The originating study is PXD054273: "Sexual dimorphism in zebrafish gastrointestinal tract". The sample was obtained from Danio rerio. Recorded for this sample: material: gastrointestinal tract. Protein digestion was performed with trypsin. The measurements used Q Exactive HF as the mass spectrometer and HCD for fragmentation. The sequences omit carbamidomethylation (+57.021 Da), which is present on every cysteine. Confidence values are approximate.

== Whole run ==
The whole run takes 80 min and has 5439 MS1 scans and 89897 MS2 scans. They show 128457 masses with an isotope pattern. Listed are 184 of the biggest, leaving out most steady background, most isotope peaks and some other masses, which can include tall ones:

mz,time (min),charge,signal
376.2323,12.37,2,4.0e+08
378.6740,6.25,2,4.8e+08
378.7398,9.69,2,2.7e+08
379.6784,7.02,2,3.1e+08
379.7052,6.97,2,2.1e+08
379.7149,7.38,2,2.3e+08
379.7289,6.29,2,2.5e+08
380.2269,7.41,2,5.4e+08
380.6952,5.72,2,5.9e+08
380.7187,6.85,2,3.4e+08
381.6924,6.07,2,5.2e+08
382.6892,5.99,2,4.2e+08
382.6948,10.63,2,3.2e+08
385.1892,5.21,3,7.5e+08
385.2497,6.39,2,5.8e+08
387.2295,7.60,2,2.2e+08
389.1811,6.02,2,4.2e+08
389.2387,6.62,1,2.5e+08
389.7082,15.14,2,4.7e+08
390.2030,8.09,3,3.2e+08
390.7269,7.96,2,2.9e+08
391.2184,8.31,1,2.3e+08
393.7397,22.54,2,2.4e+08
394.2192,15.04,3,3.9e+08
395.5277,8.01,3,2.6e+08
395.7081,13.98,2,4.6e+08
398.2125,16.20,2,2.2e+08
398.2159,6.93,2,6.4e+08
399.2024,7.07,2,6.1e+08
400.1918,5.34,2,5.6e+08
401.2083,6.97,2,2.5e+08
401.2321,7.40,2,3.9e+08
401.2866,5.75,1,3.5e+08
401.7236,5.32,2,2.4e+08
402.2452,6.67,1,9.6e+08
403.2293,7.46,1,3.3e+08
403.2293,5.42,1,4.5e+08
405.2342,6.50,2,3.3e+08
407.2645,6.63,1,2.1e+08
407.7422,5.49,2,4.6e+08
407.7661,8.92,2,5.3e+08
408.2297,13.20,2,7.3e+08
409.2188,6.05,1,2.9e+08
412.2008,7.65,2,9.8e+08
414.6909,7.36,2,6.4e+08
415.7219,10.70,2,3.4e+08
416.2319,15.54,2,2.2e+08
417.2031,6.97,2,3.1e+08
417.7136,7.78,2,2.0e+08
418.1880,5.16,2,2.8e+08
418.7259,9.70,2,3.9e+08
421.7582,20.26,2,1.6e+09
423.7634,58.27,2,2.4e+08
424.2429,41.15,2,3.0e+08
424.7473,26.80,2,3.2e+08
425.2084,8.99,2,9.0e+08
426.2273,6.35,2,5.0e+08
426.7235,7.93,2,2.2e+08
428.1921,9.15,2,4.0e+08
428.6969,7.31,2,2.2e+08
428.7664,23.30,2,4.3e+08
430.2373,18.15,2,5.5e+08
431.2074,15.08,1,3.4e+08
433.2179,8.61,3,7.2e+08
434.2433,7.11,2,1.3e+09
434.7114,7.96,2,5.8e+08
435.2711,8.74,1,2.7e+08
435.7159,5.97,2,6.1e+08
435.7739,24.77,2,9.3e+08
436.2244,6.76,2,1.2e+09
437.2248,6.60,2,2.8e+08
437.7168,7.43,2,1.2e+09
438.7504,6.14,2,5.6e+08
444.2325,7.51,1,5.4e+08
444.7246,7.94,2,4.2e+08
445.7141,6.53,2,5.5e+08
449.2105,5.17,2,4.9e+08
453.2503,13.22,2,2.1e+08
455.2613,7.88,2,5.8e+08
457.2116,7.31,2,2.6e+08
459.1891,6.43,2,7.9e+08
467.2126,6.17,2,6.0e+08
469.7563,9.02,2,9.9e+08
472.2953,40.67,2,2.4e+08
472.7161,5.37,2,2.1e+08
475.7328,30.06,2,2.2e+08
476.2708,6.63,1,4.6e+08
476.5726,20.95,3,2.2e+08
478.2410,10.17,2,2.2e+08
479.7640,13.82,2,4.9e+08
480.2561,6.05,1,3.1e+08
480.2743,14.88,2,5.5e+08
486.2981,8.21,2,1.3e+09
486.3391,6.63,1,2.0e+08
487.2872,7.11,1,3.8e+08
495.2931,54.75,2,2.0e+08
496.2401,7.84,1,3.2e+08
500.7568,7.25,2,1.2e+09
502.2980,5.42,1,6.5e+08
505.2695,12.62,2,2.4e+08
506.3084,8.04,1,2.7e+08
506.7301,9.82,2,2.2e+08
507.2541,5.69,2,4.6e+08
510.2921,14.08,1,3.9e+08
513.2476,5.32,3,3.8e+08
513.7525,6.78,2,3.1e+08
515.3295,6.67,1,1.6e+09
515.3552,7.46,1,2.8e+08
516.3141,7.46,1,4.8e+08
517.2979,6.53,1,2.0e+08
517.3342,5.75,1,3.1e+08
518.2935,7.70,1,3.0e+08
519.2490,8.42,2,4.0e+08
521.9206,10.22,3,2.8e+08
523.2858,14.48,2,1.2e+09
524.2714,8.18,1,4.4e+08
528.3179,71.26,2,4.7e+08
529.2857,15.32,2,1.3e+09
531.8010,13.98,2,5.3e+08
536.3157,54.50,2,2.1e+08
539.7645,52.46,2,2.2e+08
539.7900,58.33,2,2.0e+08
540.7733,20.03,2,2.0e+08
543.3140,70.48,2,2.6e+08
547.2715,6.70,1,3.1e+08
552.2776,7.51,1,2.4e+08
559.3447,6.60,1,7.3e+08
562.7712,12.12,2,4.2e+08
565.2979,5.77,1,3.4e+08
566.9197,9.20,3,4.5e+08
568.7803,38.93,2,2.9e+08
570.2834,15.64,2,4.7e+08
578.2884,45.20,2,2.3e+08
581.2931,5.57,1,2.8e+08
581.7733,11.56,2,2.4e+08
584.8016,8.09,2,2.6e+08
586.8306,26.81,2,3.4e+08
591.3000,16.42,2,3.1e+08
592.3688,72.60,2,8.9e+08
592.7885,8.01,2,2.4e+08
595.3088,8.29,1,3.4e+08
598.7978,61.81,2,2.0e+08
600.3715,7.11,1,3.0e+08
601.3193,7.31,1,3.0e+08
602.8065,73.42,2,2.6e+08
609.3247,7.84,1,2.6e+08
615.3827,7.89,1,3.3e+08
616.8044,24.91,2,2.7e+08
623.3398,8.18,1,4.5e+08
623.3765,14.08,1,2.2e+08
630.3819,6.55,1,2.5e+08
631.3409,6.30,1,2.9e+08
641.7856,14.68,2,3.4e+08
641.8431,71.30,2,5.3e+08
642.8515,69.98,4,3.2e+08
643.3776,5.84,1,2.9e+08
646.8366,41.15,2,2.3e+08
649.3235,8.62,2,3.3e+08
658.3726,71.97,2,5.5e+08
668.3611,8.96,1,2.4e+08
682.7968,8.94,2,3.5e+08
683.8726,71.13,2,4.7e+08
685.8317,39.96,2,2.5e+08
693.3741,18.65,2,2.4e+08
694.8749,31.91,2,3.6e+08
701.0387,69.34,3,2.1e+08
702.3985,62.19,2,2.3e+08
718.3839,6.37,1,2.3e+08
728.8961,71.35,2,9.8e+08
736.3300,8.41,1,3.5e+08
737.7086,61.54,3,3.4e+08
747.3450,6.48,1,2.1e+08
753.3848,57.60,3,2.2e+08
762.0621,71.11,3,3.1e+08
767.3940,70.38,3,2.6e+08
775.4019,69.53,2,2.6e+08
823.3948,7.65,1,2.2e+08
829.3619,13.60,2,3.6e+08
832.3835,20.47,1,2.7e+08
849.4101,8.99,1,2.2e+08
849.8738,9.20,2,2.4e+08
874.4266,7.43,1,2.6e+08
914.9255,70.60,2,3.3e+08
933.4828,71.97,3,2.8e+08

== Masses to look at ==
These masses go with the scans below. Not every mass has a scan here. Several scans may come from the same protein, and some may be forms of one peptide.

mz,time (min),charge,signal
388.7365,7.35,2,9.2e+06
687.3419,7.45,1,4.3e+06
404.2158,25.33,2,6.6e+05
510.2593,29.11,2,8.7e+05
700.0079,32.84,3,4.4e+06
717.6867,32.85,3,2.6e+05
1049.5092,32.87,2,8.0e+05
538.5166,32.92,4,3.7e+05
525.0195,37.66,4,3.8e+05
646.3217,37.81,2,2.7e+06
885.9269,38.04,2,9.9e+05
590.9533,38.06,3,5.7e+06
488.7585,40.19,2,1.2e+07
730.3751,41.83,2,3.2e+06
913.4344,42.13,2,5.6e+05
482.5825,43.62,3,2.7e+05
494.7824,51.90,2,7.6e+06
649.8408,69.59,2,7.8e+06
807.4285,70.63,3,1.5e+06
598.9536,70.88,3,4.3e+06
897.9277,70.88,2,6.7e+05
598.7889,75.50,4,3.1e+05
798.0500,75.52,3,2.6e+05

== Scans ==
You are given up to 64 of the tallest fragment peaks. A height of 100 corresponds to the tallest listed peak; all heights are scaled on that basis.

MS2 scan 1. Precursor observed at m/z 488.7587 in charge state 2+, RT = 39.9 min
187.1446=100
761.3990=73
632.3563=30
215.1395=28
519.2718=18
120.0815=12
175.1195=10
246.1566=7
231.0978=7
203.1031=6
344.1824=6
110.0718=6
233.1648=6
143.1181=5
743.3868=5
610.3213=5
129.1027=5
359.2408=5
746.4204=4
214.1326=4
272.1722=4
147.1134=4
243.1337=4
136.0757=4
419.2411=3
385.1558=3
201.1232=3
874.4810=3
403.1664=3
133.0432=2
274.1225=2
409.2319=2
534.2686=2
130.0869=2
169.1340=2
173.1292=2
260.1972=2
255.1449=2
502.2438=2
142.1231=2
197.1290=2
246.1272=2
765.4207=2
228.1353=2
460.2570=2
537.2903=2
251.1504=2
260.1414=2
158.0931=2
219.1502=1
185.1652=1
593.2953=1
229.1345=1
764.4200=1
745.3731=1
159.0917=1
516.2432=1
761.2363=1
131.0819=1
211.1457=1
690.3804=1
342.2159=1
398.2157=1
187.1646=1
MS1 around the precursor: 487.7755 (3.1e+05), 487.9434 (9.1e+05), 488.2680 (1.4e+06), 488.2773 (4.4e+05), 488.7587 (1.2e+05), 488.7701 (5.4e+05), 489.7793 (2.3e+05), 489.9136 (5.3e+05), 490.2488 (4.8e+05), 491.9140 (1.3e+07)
Peptide: TEIVDFPR (confidence 90%)
From: Beta-hexosaminidase (hexa, Q567F4)
Peak assignments:
ion	m/z
Imm-F	120.0815
y1-NH3	158.0931
y1	175.1195
a2	203.1031
b2	231.0978
y2-NH3	255.1449
y2	272.1722
b3	344.1824
y3	419.2411
y4	534.2686
y6	746.4204

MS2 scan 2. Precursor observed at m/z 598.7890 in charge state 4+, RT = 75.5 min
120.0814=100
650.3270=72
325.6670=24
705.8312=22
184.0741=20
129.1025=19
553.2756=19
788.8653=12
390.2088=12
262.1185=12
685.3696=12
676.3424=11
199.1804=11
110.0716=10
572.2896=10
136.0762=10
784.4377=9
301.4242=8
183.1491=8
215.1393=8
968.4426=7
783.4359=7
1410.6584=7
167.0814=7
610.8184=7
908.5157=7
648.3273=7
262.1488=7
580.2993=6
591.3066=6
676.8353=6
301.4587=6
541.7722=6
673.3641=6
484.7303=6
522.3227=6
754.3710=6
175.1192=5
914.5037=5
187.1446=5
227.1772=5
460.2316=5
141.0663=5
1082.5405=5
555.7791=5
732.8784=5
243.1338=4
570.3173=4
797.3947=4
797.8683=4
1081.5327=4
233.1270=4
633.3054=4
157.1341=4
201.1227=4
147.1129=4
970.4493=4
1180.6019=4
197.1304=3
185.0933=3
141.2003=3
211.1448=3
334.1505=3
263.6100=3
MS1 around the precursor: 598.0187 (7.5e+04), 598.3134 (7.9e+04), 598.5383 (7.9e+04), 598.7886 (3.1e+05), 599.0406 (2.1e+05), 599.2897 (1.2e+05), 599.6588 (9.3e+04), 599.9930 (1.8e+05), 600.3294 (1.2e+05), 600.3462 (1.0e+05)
Peptide: FNVFHWHIVDDPSFPYQSR at M+1 (confidence 99%)
From: Beta-hexosaminidase (hexa, Q567F4)
Peak assignments:
ion	m/z
Imm-H	110.0716
Imm-F	120.0814
Imm-Y	136.0762
internal PS-H2O	167.0814
y1	175.1192
internal PS	185.0933
b2	262.1185
y2	262.1488
y5++	325.6670
y3	390.2088
b7++	484.7303
y4	553.2756
y5-NH3	633.3054
b10++	648.3273
y5	650.3270
b11++	705.8312
b12++	754.3710
b13-H2O++	788.8653
y6	797.3947
b13++	797.8683
b7	968.4426
b8	1081.5327
b8 iso1	1082.5405
b9	1180.6019
b11	1410.6584

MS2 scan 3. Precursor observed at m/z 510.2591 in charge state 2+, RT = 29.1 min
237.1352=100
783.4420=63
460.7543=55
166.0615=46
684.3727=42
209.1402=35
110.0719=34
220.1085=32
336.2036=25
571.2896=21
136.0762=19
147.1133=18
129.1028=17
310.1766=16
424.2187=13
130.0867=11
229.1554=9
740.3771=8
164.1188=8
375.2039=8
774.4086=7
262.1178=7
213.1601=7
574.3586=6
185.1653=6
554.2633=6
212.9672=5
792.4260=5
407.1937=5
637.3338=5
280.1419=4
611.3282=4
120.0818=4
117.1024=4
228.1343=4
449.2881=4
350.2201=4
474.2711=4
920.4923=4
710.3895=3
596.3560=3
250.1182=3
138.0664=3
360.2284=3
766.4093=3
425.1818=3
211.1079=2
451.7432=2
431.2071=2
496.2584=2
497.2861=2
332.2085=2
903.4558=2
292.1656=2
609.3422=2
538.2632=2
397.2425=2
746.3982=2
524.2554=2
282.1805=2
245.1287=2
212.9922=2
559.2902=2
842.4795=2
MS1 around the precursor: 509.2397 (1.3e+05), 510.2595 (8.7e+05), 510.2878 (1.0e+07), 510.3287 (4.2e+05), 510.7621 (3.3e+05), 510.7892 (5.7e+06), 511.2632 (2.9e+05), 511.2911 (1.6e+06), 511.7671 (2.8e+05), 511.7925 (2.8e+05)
Peptide: AAHPFWYK (confidence 45%)
From: Lysophospholipid acyltransferase 5 isoform X1 (lpcat3, A0AC58HGI7), if the peptide is right
Peak assignments:
ion	m/z
Imm-H	110.0719
Imm-F	120.0818
y1-H2O	129.1028
y1-NH3	130.0867
Imm-Y	136.0762
y1	147.1133
b3	280.1419
y2-H2O	292.1656
y2	310.1766
y3	496.2584
b5	524.2554
y5	740.3771

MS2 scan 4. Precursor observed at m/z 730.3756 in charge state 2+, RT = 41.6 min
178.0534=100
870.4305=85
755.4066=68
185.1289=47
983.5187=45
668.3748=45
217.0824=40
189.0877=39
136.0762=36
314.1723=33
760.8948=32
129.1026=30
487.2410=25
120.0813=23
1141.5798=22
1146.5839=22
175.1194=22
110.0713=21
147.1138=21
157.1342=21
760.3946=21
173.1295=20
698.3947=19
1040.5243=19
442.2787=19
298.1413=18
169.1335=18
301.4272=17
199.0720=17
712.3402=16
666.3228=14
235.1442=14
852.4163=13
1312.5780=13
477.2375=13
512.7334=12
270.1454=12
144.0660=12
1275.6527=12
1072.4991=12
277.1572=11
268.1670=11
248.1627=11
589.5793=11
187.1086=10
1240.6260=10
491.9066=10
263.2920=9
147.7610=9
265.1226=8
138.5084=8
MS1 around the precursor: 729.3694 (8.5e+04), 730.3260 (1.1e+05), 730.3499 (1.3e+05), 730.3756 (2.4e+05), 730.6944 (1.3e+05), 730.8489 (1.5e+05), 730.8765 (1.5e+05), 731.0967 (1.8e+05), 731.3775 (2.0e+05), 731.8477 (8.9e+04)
Peptide: LAEYLDSPEPAVR (confidence 99%)
From: Lysophospholipid acyltransferase 5 isoform X1 (lpcat3, A0AC58HGI7)
Peak assignments:
ion	m/z
Imm-Y	136.0762
a2	157.1342
y1	175.1194
b2	185.1289
internal PAV	268.1670
internal EPA	298.1413
b3	314.1723
y4	442.2787
b4	477.2375
y6	668.3748
y7	755.4066
y8-H2O	852.4163
y8	870.4305
y9	983.5187
y10	1146.5839

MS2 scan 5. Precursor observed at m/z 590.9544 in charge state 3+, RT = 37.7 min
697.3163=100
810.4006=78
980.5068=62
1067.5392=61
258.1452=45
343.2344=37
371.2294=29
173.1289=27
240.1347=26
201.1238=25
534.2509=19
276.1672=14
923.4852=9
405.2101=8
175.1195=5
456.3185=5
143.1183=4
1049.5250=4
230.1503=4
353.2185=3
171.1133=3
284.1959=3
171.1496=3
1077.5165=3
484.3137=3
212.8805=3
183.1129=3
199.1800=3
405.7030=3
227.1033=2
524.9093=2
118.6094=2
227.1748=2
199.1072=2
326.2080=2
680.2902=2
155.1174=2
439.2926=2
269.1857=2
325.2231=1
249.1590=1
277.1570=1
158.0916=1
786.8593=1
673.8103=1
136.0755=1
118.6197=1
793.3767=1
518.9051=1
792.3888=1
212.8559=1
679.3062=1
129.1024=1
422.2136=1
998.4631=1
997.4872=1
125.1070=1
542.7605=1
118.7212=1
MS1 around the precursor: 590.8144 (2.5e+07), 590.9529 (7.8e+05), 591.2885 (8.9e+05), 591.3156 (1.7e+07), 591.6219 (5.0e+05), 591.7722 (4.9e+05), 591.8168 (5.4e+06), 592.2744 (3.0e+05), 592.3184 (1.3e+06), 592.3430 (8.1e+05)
Peptide: VVPEFDSPGHTQSWGK (confidence 90%)
From: Beta-hexosaminidase (hexa, Q567F4)
Peak assignments:
ion	m/z
y1-H2O	129.1024
a2	171.1496
y7++	422.2136
y14+++	524.9093
y10-NH3++	534.2509
y10++	542.7605
y12++	673.8103
y14++	786.8593
y9	997.4872
Likely co-fragmented peptide: ISGLIYEETR, charge 2, m/z 590.81; its peaks: y1 175.1195, b2 201.1238, b3 258.1452, y2 276.1672, b4 371.2294, y3 405.2101, b5 484.3137, y5 697.3163, y6 810.4006, y7 923.4852, y8 980.5068, y9 1067.5392

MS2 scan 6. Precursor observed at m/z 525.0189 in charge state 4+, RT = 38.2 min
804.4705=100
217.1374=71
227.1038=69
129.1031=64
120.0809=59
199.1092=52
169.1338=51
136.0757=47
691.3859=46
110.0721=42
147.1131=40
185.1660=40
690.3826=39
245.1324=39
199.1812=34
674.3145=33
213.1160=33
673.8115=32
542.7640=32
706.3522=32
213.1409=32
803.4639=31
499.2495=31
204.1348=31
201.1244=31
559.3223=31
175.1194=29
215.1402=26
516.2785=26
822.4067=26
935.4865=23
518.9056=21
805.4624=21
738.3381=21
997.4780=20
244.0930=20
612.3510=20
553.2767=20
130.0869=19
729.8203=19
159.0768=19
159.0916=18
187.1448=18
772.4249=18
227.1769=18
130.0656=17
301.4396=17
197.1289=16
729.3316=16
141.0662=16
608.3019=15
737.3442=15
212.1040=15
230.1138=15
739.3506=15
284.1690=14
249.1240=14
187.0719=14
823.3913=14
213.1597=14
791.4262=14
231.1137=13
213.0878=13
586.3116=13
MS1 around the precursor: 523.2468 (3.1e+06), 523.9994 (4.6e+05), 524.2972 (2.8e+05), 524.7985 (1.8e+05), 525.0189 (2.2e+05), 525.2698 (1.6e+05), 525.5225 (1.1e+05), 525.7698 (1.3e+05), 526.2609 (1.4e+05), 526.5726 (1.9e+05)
Against scan 5, this peptide measures about 326.21 Da heavier. The peaks in common include scan 5's y9, y10++ and y12++.
Peptide: GIRVVPEFDSPGHTQSWGK (confidence 90%)
From: Beta-hexosaminidase (hexa, Q567F4)
Peak assignments:
ion	m/z
Imm-H	110.0721
Imm-F	120.0809
y1-H2O	129.1031
y1-NH3	130.0869
y1	147.1131
Imm-W	159.0916
y2	204.1348
y9++	499.2495
y10++	542.7640
y12++	673.8115
y12++ iso1	674.3145
y6	706.3522
y13-H2O++	729.3316
y13-NH3++	729.8203
y13++	738.3381
y9	997.4780

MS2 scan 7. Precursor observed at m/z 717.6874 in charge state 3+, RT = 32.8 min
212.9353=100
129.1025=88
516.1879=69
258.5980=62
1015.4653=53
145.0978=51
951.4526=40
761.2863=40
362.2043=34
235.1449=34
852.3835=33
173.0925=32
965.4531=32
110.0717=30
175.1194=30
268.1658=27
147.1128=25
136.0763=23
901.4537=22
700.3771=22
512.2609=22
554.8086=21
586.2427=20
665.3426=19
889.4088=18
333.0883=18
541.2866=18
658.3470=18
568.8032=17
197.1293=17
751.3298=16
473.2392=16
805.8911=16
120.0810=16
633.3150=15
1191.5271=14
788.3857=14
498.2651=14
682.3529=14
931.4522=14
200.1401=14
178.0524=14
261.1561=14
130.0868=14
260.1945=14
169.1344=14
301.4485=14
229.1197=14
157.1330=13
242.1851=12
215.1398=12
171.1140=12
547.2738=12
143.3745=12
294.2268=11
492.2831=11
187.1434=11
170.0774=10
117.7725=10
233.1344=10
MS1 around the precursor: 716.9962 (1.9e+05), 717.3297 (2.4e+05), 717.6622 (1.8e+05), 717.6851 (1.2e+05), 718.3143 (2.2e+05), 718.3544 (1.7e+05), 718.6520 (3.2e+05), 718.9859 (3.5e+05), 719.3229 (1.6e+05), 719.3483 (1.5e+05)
Peptide: KGAFHPFTHIYTQSDVM(+15.99)R (confidence 90%)
From: Beta-hexosaminidase (hexa, Q567F4)
Peak assignments:
ion	m/z
Imm-H	110.0717
b3-H2O++	120.0810
Imm-Y	136.0763
y1	175.1194
b9++	512.2609
b5	541.2866
b10++	568.8032
y6	751.3298
y7-CH4SO	788.3857
y13++	805.8911
y7	852.3835
y8-CH4SO	951.4526
y8	1015.4653

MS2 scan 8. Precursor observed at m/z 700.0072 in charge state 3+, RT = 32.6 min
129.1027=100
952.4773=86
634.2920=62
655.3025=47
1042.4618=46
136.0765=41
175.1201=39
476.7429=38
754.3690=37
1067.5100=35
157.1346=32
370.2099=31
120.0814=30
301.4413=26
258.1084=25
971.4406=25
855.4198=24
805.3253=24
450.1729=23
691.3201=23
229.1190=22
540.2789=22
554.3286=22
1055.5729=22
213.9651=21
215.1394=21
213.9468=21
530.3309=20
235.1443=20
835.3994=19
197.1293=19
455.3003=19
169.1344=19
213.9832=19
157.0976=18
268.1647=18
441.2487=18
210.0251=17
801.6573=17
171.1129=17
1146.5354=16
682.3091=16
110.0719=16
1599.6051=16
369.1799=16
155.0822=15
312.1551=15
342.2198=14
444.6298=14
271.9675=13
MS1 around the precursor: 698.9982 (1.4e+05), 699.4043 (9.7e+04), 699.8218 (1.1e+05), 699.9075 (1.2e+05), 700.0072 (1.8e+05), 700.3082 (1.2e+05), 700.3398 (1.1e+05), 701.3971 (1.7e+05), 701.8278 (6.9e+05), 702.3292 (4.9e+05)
Peptide: GSKPSGTYGPVDPTVDTTYR (confidence 90%)
From: a variant or close relative of Beta-hexosaminidase (hexa, Q567F4)
Peak assignments:
ion	m/z
Imm-Y	136.0765
y1	175.1201
internal PVD	312.1551
y6-NH3++	369.1799
b4	370.2099
y8++	476.7429
y4	540.2789
y5	655.3025
y6	754.3690
b9	835.3994
y7	855.4198
y8	952.4773
y9	1067.5100
b12	1146.5354

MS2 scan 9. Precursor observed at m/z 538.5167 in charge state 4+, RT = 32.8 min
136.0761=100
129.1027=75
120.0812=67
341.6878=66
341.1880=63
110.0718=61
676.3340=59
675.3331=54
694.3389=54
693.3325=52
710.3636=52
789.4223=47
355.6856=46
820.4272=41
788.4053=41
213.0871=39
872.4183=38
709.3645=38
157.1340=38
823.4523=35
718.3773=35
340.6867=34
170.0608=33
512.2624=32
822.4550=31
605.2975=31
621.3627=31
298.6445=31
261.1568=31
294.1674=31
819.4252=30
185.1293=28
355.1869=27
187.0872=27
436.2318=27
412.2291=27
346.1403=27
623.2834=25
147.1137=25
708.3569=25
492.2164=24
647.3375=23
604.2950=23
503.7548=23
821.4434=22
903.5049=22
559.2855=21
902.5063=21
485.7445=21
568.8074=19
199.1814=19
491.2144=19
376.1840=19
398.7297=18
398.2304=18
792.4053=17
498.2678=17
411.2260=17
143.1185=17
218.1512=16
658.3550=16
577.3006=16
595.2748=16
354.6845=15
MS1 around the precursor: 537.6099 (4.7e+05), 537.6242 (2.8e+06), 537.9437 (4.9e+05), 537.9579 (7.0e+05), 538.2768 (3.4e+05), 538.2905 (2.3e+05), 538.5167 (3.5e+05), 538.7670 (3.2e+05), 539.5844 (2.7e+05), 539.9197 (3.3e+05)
Peptide: KGAFHPFTHIYTQSDVM(+15.99)R (confidence 60%)
From: Beta-hexosaminidase (hexa, Q567F4), if the peptide is right
Peak assignments:
ion	m/z
Imm-H	110.0718
Imm-F	120.0812
Imm-Y	136.0761
b9-NH3++	503.7548
b9++	512.2624
y5-CH4SO	559.2855
b10++	568.8074
y5	623.2834
Likely co-fragmented peptide: RHPM(+15.99)GLIIALDDNK, charge 3, m/z 536.96; its peaks: y1 147.1137, y2 261.1568, b2 294.1674, y3 376.1840, b5 595.2748, y5 604.2950, y6 675.3331, b6 708.3569, b7 821.4434

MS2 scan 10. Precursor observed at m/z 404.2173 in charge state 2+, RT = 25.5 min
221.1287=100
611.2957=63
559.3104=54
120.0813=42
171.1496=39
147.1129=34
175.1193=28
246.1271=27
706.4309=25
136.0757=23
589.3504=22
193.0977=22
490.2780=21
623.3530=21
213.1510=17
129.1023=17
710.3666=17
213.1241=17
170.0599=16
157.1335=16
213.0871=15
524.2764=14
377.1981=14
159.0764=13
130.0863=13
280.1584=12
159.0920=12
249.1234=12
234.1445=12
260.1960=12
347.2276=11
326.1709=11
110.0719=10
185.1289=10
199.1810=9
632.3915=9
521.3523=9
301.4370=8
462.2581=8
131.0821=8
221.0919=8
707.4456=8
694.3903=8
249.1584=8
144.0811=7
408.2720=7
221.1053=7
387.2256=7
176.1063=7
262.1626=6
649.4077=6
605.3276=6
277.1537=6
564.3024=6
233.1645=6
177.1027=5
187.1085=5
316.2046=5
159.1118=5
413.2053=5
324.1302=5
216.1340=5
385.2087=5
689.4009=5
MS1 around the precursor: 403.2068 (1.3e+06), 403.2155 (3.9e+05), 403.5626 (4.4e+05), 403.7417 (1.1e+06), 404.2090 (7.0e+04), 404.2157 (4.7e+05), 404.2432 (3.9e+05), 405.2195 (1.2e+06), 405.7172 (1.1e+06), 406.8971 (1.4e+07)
Peptide: TFPDLSK (confidence 85%)
From: Beta-hexosaminidase (hexa, Q567F4)
Peak assignments:
ion	m/z
Imm-F	120.0813
y1-H2O	129.1023
y1-NH3	130.0863
y1	147.1129
y2-H2O	216.1340
a2	221.1287
y2	234.1445
b2	249.1234
y5++	280.1584
internal PDL	326.1709
y3	347.2276
internal PDLS	413.2053
y4	462.2581
y5	559.3104

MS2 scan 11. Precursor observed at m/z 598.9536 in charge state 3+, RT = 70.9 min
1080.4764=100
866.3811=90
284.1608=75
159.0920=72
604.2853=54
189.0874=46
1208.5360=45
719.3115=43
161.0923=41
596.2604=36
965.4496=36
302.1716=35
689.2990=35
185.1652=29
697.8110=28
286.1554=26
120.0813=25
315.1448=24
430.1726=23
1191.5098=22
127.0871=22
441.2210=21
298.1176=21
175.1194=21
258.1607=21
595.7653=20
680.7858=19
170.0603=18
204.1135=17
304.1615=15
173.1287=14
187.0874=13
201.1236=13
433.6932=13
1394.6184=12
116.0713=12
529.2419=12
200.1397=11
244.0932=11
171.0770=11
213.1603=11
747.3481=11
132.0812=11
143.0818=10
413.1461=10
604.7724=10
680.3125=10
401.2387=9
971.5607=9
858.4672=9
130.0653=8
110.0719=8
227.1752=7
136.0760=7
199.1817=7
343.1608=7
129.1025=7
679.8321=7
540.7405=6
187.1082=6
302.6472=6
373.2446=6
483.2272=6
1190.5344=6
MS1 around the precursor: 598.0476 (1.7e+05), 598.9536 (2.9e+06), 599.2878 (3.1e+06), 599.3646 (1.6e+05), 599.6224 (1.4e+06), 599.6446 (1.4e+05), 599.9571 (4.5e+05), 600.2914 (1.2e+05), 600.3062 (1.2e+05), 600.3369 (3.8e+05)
Peptide: TSIVWQDVFDYHER (confidence 99%)
From: Beta-hexosaminidase (hexa, Q567F4)
Peak assignments:
ion	m/z
Imm-H	110.0719
Imm-F	120.0813
Imm-Y	136.0760
Imm-W	159.0920
a2	161.0923
b2-H2O	171.0770
internal SI-CO	173.1287
y1	175.1194
internal IV-CO	185.1652
b2	189.0874
internal SI	201.1236
internal IV	213.1603
internal QD	244.0932
internal VW-CO	258.1607
b3-H2O	284.1608
internal VW	286.1554
b3	302.1716
y4++	302.6472
y2	304.1615
internal WQ	315.1448
internal QDV	343.1608
a4	373.2446
b4	401.2387
internal WQD	430.1726
y6++	433.6932
y3	441.2210
y7++	483.2272
internal VWQD	529.2419
y8++	540.7405
y9-H2O++	595.7653
y9-NH3++	596.2604
y4	604.2853
y9++	604.7724
y10-NH3++	689.2990
y10++	697.8110
y5	719.3115
y11++	747.3481
y6	866.3811
y7	965.4496
y8	1080.4764
y9-H2O	1190.5344
y9-NH3	1191.5098
y9	1208.5360
y10	1394.6184

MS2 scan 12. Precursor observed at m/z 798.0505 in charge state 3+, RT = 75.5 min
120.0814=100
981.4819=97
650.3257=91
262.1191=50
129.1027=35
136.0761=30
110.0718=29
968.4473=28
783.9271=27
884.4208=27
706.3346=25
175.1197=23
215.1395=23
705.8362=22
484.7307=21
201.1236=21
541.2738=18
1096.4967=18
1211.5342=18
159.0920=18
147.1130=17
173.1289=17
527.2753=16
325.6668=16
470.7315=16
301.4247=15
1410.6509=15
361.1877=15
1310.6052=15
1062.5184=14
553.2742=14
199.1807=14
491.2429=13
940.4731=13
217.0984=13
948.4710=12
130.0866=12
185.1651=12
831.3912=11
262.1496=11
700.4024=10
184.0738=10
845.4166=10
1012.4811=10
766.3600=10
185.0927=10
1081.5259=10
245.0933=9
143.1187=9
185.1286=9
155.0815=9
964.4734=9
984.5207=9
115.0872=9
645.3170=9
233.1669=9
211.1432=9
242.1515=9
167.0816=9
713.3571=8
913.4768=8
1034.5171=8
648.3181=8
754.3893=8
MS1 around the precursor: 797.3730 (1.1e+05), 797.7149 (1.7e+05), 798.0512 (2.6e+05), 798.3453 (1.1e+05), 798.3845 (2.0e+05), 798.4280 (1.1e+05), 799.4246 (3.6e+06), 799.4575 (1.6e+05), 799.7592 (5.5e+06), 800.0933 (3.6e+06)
Peptide: FNVFHWHIVDDPSFPYQSR at M+1 (confidence 99%)
From: Beta-hexosaminidase (hexa, Q567F4)
Peak assignments:
ion	m/z
Imm-H	110.0718
Imm-F	120.0814
Imm-Y	136.0761
Imm-W	159.0920
internal PS-H2O	167.0816
y1	175.1197
internal PS	185.0927
b2-NH3	245.0933
b2	262.1191
y2	262.1496
y5++	325.6668
b3	361.1877
b7++	484.7307
y8++	491.2429
b8++	541.2738
y4	553.2742
b5	645.3170
b10++	648.3181
y5	650.3257
b11++	705.8362
b11++ iso1	706.3346
b6	831.3912
y7	884.4208
b7	968.4473
y8	981.4819
b8	1081.5259
y9	1096.4967
y10	1211.5342
y11	1310.6052
b11	1410.6509

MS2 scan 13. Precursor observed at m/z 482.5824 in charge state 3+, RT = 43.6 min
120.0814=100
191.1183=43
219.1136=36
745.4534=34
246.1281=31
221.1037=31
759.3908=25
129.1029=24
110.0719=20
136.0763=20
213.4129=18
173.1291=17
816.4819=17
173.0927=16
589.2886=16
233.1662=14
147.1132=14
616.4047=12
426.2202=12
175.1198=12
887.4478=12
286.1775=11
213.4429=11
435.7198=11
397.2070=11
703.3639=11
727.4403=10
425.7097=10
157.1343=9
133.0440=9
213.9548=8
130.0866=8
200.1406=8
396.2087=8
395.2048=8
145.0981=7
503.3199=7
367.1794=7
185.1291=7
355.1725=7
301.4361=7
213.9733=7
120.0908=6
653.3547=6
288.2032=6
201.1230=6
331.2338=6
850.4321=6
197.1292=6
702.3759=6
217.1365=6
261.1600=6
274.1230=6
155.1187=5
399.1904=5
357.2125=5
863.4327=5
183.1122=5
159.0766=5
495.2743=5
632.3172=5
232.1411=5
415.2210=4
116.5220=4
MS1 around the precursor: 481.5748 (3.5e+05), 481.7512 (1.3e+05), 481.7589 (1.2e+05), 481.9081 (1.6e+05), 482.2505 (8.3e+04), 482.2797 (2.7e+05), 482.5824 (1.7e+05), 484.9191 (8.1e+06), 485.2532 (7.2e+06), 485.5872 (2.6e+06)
Peptide: CLTALQGLYHNR (confidence 99%)
From: Cohesin subunit SA (stag2b, A0A0R4IZR5)
Peak assignments:
ion	m/z
Imm-H	110.0719
a1	133.0440
Imm-Y	136.0763
y1	175.1198
a2	246.1281
b2	274.1230
internal LTA	286.1775
y3	426.2202
y7-NH3++	435.7198
y4	589.2886
y5	702.3759
y6	759.3908
y7	887.4478

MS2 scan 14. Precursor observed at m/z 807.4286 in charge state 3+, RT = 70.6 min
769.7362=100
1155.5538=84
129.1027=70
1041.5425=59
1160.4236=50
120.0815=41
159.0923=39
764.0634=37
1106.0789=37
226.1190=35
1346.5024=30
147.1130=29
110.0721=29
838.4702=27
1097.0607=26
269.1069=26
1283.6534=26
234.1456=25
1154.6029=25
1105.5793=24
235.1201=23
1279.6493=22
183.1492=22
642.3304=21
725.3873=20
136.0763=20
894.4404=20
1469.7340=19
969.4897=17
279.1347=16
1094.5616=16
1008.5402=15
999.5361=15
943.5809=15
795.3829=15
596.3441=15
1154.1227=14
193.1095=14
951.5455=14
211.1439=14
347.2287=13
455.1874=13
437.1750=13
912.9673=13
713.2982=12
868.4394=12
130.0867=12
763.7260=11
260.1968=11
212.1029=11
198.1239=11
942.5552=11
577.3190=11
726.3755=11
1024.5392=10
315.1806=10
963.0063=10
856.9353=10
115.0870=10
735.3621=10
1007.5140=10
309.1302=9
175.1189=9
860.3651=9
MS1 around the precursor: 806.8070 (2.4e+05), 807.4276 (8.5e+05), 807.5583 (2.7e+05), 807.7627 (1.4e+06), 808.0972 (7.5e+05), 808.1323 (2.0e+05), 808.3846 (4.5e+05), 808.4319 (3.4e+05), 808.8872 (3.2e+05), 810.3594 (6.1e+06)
Peptide: IPQGTVLEIWKGETYQTELSK (confidence 99%)
From: Beta-hexosaminidase (hexa, Q567F4)
Peak assignments:
ion	m/z
y1-H2O	129.1027
y1-NH3	130.0867
Imm-Y	136.0763
y1	147.1130
Imm-W	159.0923
a2	183.1492
b2	211.1439
y2	234.1456
y3	347.2287
y5	577.3190
b6	596.3441
y11++	642.3304
y12-H2O++	726.3755
y12++	735.3621
y20+++	769.7362
b8	838.4702
y7	868.4394
y15++	912.9673
b9	951.5455
y8	969.4897
y18++	1041.5425
y19-NH3++	1097.0607
y19++	1105.5793
y19++ iso1	1106.0789
y10	1155.5538
y11	1283.6534
y12	1469.7340

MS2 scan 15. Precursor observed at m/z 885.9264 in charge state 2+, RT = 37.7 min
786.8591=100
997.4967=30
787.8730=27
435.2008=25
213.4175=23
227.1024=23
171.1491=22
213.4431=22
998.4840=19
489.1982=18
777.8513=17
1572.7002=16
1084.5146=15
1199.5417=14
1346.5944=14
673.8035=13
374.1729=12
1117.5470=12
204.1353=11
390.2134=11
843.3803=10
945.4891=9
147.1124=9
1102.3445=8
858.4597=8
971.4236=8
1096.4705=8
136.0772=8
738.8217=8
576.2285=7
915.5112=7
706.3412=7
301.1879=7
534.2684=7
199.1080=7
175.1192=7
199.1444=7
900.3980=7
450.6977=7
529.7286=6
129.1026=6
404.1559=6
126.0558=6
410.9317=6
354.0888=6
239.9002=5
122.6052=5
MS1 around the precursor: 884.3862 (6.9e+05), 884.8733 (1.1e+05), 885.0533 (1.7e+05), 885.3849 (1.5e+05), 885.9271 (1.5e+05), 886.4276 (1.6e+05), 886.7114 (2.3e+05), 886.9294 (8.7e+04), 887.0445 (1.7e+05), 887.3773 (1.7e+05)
Same neutral mass as scan 5, in a different charge state and at about the same time. Shared peaks include scan 5's y9, y12++ and y14++.
Peptide: VVPEFDSPGHTQSWGK (confidence 99%)
From: Beta-hexosaminidase (hexa, Q567F4)
Peak assignments:
ion	m/z
y1-H2O	129.1026
y1	147.1124
a2	171.1491
internal PE-CO	199.1080
b2	199.1444
y2	204.1353
internal PE	227.1024
internal PEF	374.1729
y3	390.2134
internal PEFD	489.1982
internal PEFDS	576.2285
y12++	673.8035
y6	706.3412
y14-H2O++	777.8513
y14++	786.8591
y9	997.4967
y10	1084.5146
y11	1199.5417
y12	1346.5944
y14	1572.7002

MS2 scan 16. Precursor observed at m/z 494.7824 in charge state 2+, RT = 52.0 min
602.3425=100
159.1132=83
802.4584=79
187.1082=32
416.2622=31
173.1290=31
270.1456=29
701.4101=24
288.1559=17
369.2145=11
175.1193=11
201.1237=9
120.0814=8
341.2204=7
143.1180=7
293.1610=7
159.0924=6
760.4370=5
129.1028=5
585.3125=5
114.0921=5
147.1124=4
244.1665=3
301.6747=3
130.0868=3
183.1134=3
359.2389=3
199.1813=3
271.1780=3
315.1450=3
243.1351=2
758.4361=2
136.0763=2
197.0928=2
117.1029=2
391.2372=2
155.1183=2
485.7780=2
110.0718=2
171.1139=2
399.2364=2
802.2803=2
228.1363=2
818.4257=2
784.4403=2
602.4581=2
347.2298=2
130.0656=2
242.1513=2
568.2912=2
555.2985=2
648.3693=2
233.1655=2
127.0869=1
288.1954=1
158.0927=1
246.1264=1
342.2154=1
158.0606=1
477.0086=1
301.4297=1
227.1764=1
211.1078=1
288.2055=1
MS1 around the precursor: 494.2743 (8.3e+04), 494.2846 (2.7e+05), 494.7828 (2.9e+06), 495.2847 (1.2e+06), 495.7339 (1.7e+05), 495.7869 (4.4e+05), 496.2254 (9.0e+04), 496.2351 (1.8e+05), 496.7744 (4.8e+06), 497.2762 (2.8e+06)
Peptide: SVTVWGALR (confidence 99%)
From: Beta-hexosaminidase (hexa, Q567F4)
Peak assignments:
ion	m/z
y1-NH3	158.0927
Imm-W	159.0924
a2	159.1132
internal VT-CO	173.1290
y1	175.1193
internal VT-H2O	183.1134
b2	187.1082
internal VT	201.1237
internal GAL	242.1513
b3-H2O	270.1456
y2-NH3	271.1780
b3	288.1559
y2	288.2055
y5-NH3++	293.1610
y5++	301.6747
internal WGA	315.1450
y3-NH3	342.2154
y3	359.2389
b4-H2O	369.2145
y4-NH3	399.2364
y4	416.2622
precursor-H2O++	485.7780
b5-H2O	555.2985
y5-NH3	585.3125
y5	602.3425
y6	701.4101
y7-H2O	784.4403
y7	802.4584

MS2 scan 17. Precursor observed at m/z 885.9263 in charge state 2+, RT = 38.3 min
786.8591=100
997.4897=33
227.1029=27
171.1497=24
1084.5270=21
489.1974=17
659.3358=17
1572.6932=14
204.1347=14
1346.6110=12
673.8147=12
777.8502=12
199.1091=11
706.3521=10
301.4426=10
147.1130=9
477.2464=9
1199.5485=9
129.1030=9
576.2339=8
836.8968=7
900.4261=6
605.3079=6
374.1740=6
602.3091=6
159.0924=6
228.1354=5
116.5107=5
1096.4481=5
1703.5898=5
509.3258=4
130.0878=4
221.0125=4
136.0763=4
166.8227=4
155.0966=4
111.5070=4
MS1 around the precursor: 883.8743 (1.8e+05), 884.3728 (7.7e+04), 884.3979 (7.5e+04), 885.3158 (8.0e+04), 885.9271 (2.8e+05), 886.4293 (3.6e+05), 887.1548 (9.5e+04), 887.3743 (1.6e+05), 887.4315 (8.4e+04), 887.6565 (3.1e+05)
The same precursor as scan 15. Recurring here: scan 15's y6, y9, y10, y11, y12, y12++, y14 and y14++.
Peptide: VVPEFDSPGHTQSWGK (confidence 99%)
From: Beta-hexosaminidase (hexa, Q567F4)
Peak assignments:
ion	m/z
y1-H2O	129.1030
y1-NH3	130.0878
y1	147.1130
Imm-W	159.0924
a2	171.1497
internal PE-CO	199.1091
y2	204.1347
internal PE	227.1029
internal PEF	374.1740
y4	477.2464
internal PEFD	489.1974
internal PEFDS	576.2339
y5	605.3079
y12++	673.8147
y6	706.3521
y14-H2O++	777.8502
y14++	786.8591
y8	900.4261
y9	997.4897
y10	1084.5270
y11	1199.5485
y12	1346.6110
y14	1572.6932

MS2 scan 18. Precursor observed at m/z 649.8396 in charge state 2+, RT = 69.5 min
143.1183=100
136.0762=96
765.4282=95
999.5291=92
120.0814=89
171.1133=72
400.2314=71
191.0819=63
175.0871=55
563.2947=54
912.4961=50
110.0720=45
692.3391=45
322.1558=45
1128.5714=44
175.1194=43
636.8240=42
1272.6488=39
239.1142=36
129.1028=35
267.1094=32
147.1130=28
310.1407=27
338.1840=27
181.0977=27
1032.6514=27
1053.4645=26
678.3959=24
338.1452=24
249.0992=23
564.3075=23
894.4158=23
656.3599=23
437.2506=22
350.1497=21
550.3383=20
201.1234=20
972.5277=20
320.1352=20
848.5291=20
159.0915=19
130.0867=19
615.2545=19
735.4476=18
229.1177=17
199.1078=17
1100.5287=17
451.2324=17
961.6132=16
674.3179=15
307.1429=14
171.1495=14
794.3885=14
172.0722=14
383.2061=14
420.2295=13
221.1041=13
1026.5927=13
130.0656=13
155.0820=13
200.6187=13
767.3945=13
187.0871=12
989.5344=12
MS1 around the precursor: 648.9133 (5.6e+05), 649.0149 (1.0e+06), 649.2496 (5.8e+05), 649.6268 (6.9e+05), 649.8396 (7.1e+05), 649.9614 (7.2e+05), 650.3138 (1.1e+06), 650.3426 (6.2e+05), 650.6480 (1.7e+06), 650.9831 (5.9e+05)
Peptide: GLESFSQLVYR (confidence 99%)
From: Beta-hexosaminidase (hexa, Q567F4)
Peak assignments:
ion	m/z
Imm-F	120.0814
Imm-Y	136.0762
a2	143.1183
b2	171.1133
y1	175.1194
y2	338.1840
y3-NH3	420.2295
y3	437.2506
y4	550.3383
y5	678.3959
y6	765.4282
y7	912.4961
y8	999.5291
y9	1128.5714
Likely co-fragmented peptide: EHALLAFTLGVK, charge 2, m/z 649.88; its peaks: y1 147.1130, b2 267.1094, b3 338.1452, b4 451.2324, y7 735.4476, y8 848.5291, y9 961.6132, y10 1032.6514

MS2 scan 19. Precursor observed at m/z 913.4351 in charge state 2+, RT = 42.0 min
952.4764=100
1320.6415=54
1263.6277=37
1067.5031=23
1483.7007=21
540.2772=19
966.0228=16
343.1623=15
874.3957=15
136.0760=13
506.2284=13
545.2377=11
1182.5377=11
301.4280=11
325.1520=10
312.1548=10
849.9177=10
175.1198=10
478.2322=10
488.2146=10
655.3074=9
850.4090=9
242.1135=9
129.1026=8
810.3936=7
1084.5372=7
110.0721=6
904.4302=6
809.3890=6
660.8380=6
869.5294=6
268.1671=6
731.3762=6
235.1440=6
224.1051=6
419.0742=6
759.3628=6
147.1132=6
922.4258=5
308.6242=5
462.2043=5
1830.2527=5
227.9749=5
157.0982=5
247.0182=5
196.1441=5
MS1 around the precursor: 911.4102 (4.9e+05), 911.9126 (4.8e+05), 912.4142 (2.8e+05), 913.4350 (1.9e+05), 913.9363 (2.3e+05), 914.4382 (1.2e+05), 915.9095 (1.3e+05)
Compared with scan 8, the neutral mass is about 272.14 Da lighter. Recurring here: scan 8's y1, y4, y5, y8 and y9. Shifted by that mass: scan 8's b12 to 874.3957 (b9 here).
Peptide: PSGTYGPVDPTVDTTYR (confidence 99%)
From: Beta-hexosaminidase (hexa, Q567F4)
Peak assignments:
ion	m/z
Imm-Y	136.0760
a2	157.0982
y1	175.1198
b3-H2O	224.1051
b3	242.1135
internal PVD	312.1548
b4-H2O	325.1520
b4	343.1623
a5	478.2322
b5-H2O	488.2146
b5	506.2284
y4	540.2772
b6-H2O	545.2377
y5	655.3074
y12++	660.8380
a8	731.3762
b8	759.3628
b9	874.3957
precursor-H2O++	904.4302
y8	952.4764
y9	1067.5031
y11	1263.6277
y12	1320.6415
y13	1483.7007

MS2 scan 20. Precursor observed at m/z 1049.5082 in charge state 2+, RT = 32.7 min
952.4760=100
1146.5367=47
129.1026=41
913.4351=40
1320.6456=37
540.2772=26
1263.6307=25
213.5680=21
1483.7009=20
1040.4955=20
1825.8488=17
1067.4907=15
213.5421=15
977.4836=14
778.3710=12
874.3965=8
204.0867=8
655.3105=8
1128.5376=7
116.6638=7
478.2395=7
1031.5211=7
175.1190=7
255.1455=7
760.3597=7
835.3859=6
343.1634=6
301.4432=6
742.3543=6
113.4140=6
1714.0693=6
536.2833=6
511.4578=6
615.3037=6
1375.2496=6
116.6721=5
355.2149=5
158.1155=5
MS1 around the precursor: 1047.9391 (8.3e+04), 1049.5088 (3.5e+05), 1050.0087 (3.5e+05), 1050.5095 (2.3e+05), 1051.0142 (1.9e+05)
Same neutral mass as scan 8, in a different charge state and at about the same time. Recurring here: scan 8's b9, b12, y1, y4, y5, y8 and y9.
Peptide: GSKPSGTYGPVDPTVDTTYR (confidence 99%)
From: a variant or close relative of Beta-hexosaminidase (hexa, Q567F4)
Peak assignments:
ion	m/z
y1	175.1190
b3-H2O	255.1455
internal PSGT	343.1634
y4	540.2772
b7	615.3037
y5	655.3105
y13++	742.3543
b8-H2O	760.3597
b8	778.3710
b9	835.3859
y17++	913.4351
y8	952.4760
y18++	977.4836
b11	1031.5211
precursor-H2O++	1040.4955
y9	1067.4907
b12-H2O	1128.5376
b12	1146.5367
y11	1263.6307
y12	1320.6456
y13	1483.7009
y17	1825.8488

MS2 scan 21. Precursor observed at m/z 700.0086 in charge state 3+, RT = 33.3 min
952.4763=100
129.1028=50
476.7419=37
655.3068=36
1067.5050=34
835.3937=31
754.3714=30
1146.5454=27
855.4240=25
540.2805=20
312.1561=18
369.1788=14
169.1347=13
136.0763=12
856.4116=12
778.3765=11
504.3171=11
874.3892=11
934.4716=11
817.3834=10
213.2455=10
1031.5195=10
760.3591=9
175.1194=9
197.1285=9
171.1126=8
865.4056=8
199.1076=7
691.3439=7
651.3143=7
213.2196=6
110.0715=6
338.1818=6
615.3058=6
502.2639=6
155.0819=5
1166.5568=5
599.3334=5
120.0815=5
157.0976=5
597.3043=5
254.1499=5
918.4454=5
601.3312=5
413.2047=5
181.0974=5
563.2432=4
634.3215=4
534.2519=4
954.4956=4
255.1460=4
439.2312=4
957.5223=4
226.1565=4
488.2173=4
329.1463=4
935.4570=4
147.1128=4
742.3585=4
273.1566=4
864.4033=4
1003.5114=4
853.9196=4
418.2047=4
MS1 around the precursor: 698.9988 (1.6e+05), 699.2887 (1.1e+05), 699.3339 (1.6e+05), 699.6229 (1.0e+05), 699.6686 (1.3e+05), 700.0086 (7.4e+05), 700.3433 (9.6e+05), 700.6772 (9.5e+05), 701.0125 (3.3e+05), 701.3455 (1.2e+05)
Same neutral mass as scan 20, in a different charge state. Recurring here: that scan's b11, b12, y1, y4, y5, y8, y9 and y13++.
Peptide: GSKPSGTYGPVDPTVDTTYR (confidence 99%)
From: a variant or close relative of Beta-hexosaminidase (hexa, Q567F4)
Peak assignments:
ion	m/z
Imm-Y	136.0763
internal GP	155.0819
internal PV-CO	169.1347
internal PT-CO	171.1126
y1	175.1194
internal PT-H2O	181.0974
internal PV	197.1285
internal PT	199.1076
internal KP	226.1565
internal GPV	254.1499
b3-H2O	255.1460
b3	273.1566
internal PVD	312.1561
y2	338.1818
y6-NH3++	369.1788
internal VDPT	413.2047
b9++	418.2047
y3	439.2312
y8++	476.7419
y9++	534.2519
y4	540.2805
b7-H2O	597.3043
b7	615.3058
y5	655.3068
y13++	742.3585
y6	754.3714
b8-H2O	760.3591
b8	778.3765
b9-H2O	817.3834
b9	835.3937
y7	855.4240
y8-H2O	934.4716
y8-NH3	935.4570
y8	952.4763
b11	1031.5195
y9	1067.5050
b12	1146.5454

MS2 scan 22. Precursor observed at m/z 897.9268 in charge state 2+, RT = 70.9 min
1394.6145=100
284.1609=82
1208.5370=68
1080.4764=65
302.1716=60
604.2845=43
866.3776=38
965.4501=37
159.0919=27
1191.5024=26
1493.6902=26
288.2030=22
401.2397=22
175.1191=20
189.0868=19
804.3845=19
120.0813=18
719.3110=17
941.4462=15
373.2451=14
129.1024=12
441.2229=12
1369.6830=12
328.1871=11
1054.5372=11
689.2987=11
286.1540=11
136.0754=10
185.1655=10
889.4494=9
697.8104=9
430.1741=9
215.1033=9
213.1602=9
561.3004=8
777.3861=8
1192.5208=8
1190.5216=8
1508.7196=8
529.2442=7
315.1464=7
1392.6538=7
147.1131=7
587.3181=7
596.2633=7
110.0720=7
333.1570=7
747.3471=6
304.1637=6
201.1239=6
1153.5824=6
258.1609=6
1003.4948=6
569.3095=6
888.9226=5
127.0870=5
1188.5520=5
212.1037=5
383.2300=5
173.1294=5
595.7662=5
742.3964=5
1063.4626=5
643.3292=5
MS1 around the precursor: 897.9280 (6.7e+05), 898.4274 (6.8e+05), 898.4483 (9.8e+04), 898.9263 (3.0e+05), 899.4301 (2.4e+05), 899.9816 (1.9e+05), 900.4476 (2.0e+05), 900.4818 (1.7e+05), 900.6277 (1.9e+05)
The same neutral mass as scan 11, in a different charge state and at about the same time. The peaks in common include that scan's y5, y6, y7, y8, y9, y10, y10++ and y11++.
Peptide: TSIVWQDVFDYHER (confidence 99%)
From: Beta-hexosaminidase (hexa, Q567F4)
Peak assignments:
ion	m/z
Imm-H	110.0720
Imm-F	120.0813
Imm-Y	136.0754
Imm-W	159.0919
internal SI-CO	173.1294
y1	175.1191
internal IV-CO	185.1655
b2	189.0868
internal SI	201.1239
internal IV	213.1602
internal DV	215.1033
b3-H2O	284.1609
y2-H2O	286.1540
b3	302.1716
y2	304.1637
internal WQ	315.1464
a4	373.2451
b4-H2O	383.2300
b4	401.2397
internal WQD	430.1741
y3	441.2229
internal VWQD	529.2442
b5-H2O	569.3095
b5	587.3181
y9-H2O++	595.7662
y9-NH3++	596.2633
y4	604.2845
y10-NH3++	689.2987
y10++	697.8104
y5	719.3110
y11++	747.3471
y6	866.3776
precursor-H2O++	888.9226
y7	965.4501
y8	1080.4764
y9-H2O	1190.5216
y9-NH3	1191.5024
y9	1208.5370
y10	1394.6145
y11	1493.6902

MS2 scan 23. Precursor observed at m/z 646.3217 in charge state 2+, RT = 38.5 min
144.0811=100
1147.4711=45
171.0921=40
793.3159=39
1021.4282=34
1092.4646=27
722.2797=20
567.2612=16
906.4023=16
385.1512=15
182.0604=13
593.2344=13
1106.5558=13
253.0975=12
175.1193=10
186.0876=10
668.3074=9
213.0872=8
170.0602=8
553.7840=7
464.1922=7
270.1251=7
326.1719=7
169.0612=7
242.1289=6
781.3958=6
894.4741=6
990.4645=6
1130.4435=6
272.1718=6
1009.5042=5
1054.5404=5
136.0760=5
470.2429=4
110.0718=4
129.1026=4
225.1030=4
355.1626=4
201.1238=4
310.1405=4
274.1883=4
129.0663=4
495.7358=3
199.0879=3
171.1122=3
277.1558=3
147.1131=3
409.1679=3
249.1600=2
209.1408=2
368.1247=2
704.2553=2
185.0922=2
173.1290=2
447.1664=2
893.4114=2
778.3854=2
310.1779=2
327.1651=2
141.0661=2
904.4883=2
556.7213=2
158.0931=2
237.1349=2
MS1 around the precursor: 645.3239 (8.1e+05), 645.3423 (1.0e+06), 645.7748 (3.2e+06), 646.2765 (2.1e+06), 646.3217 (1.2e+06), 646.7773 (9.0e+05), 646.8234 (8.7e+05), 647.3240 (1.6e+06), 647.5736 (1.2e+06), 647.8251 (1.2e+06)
Peptide: GQPDLLTPCYK (confidence 90%)
From: Beta-hexosaminidase (hexa, Q567F4)
Peak assignments:
ion	m/z
y1-H2O	129.1026
Imm-Y	136.0760
y1	147.1131
a2	158.0931
b2-NH3	169.0612
b2	186.0876
y2	310.1779
y9++	553.7840
y4	567.2612
y5	668.3074
y6	781.3958
y7	894.4741
y8	1009.5042
y9	1106.5558

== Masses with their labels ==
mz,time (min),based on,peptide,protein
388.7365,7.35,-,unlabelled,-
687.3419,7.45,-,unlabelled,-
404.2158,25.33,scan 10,TFPDLSK,hexa
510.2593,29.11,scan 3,AAHPFWYK (only a guess),"lpcat3, if the peptide is right"
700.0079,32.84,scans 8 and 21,GSKPSGTYGPVDPTVDTTYR,a variant or close relative of hexa
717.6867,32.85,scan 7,KGAFHPFTHIYTQSDVM(+15.99)R,hexa
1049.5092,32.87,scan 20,GSKPSGTYGPVDPTVDTTYR,a variant or close relative of hexa
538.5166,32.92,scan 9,KGAFHPFTHIYTQSDVM(+15.99)R (uncertain),"hexa, if the peptide is right"
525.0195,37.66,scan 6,GIRVVPEFDSPGHTQSWGK,hexa
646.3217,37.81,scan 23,GQPDLLTPCYK,hexa
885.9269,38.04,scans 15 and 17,VVPEFDSPGHTQSWGK,hexa
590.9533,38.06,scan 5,VVPEFDSPGHTQSWGK,hexa
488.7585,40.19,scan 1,TEIVDFPR,hexa
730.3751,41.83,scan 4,LAEYLDSPEPAVR,lpcat3
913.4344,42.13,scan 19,PSGTYGPVDPTVDTTYR,hexa
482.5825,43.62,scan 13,CLTALQGLYHNR,stag2b
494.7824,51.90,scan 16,SVTVWGALR,hexa
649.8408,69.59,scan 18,GLESFSQLVYR,hexa
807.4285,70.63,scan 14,IPQGTVLEIWKGETYQTELSK,hexa
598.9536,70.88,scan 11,TSIVWQDVFDYHER,hexa
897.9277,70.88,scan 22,TSIVWQDVFDYHER,hexa
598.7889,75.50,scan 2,FNVFHWHIVDDPSFPYQSR at M+1,hexa
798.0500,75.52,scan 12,FNVFHWHIVDDPSFPYQSR at M+1,hexa

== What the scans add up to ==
- Scans 1, 2, 5, 6, 7, 8, 10, 11, 12, 14, 15, 16, 17, 18, 19, 20, 21, 22 and 23: 13 peptides of Beta-hexosaminidase (hexa, Q567F4) or of its close relatives. Scan 9 may belong here too.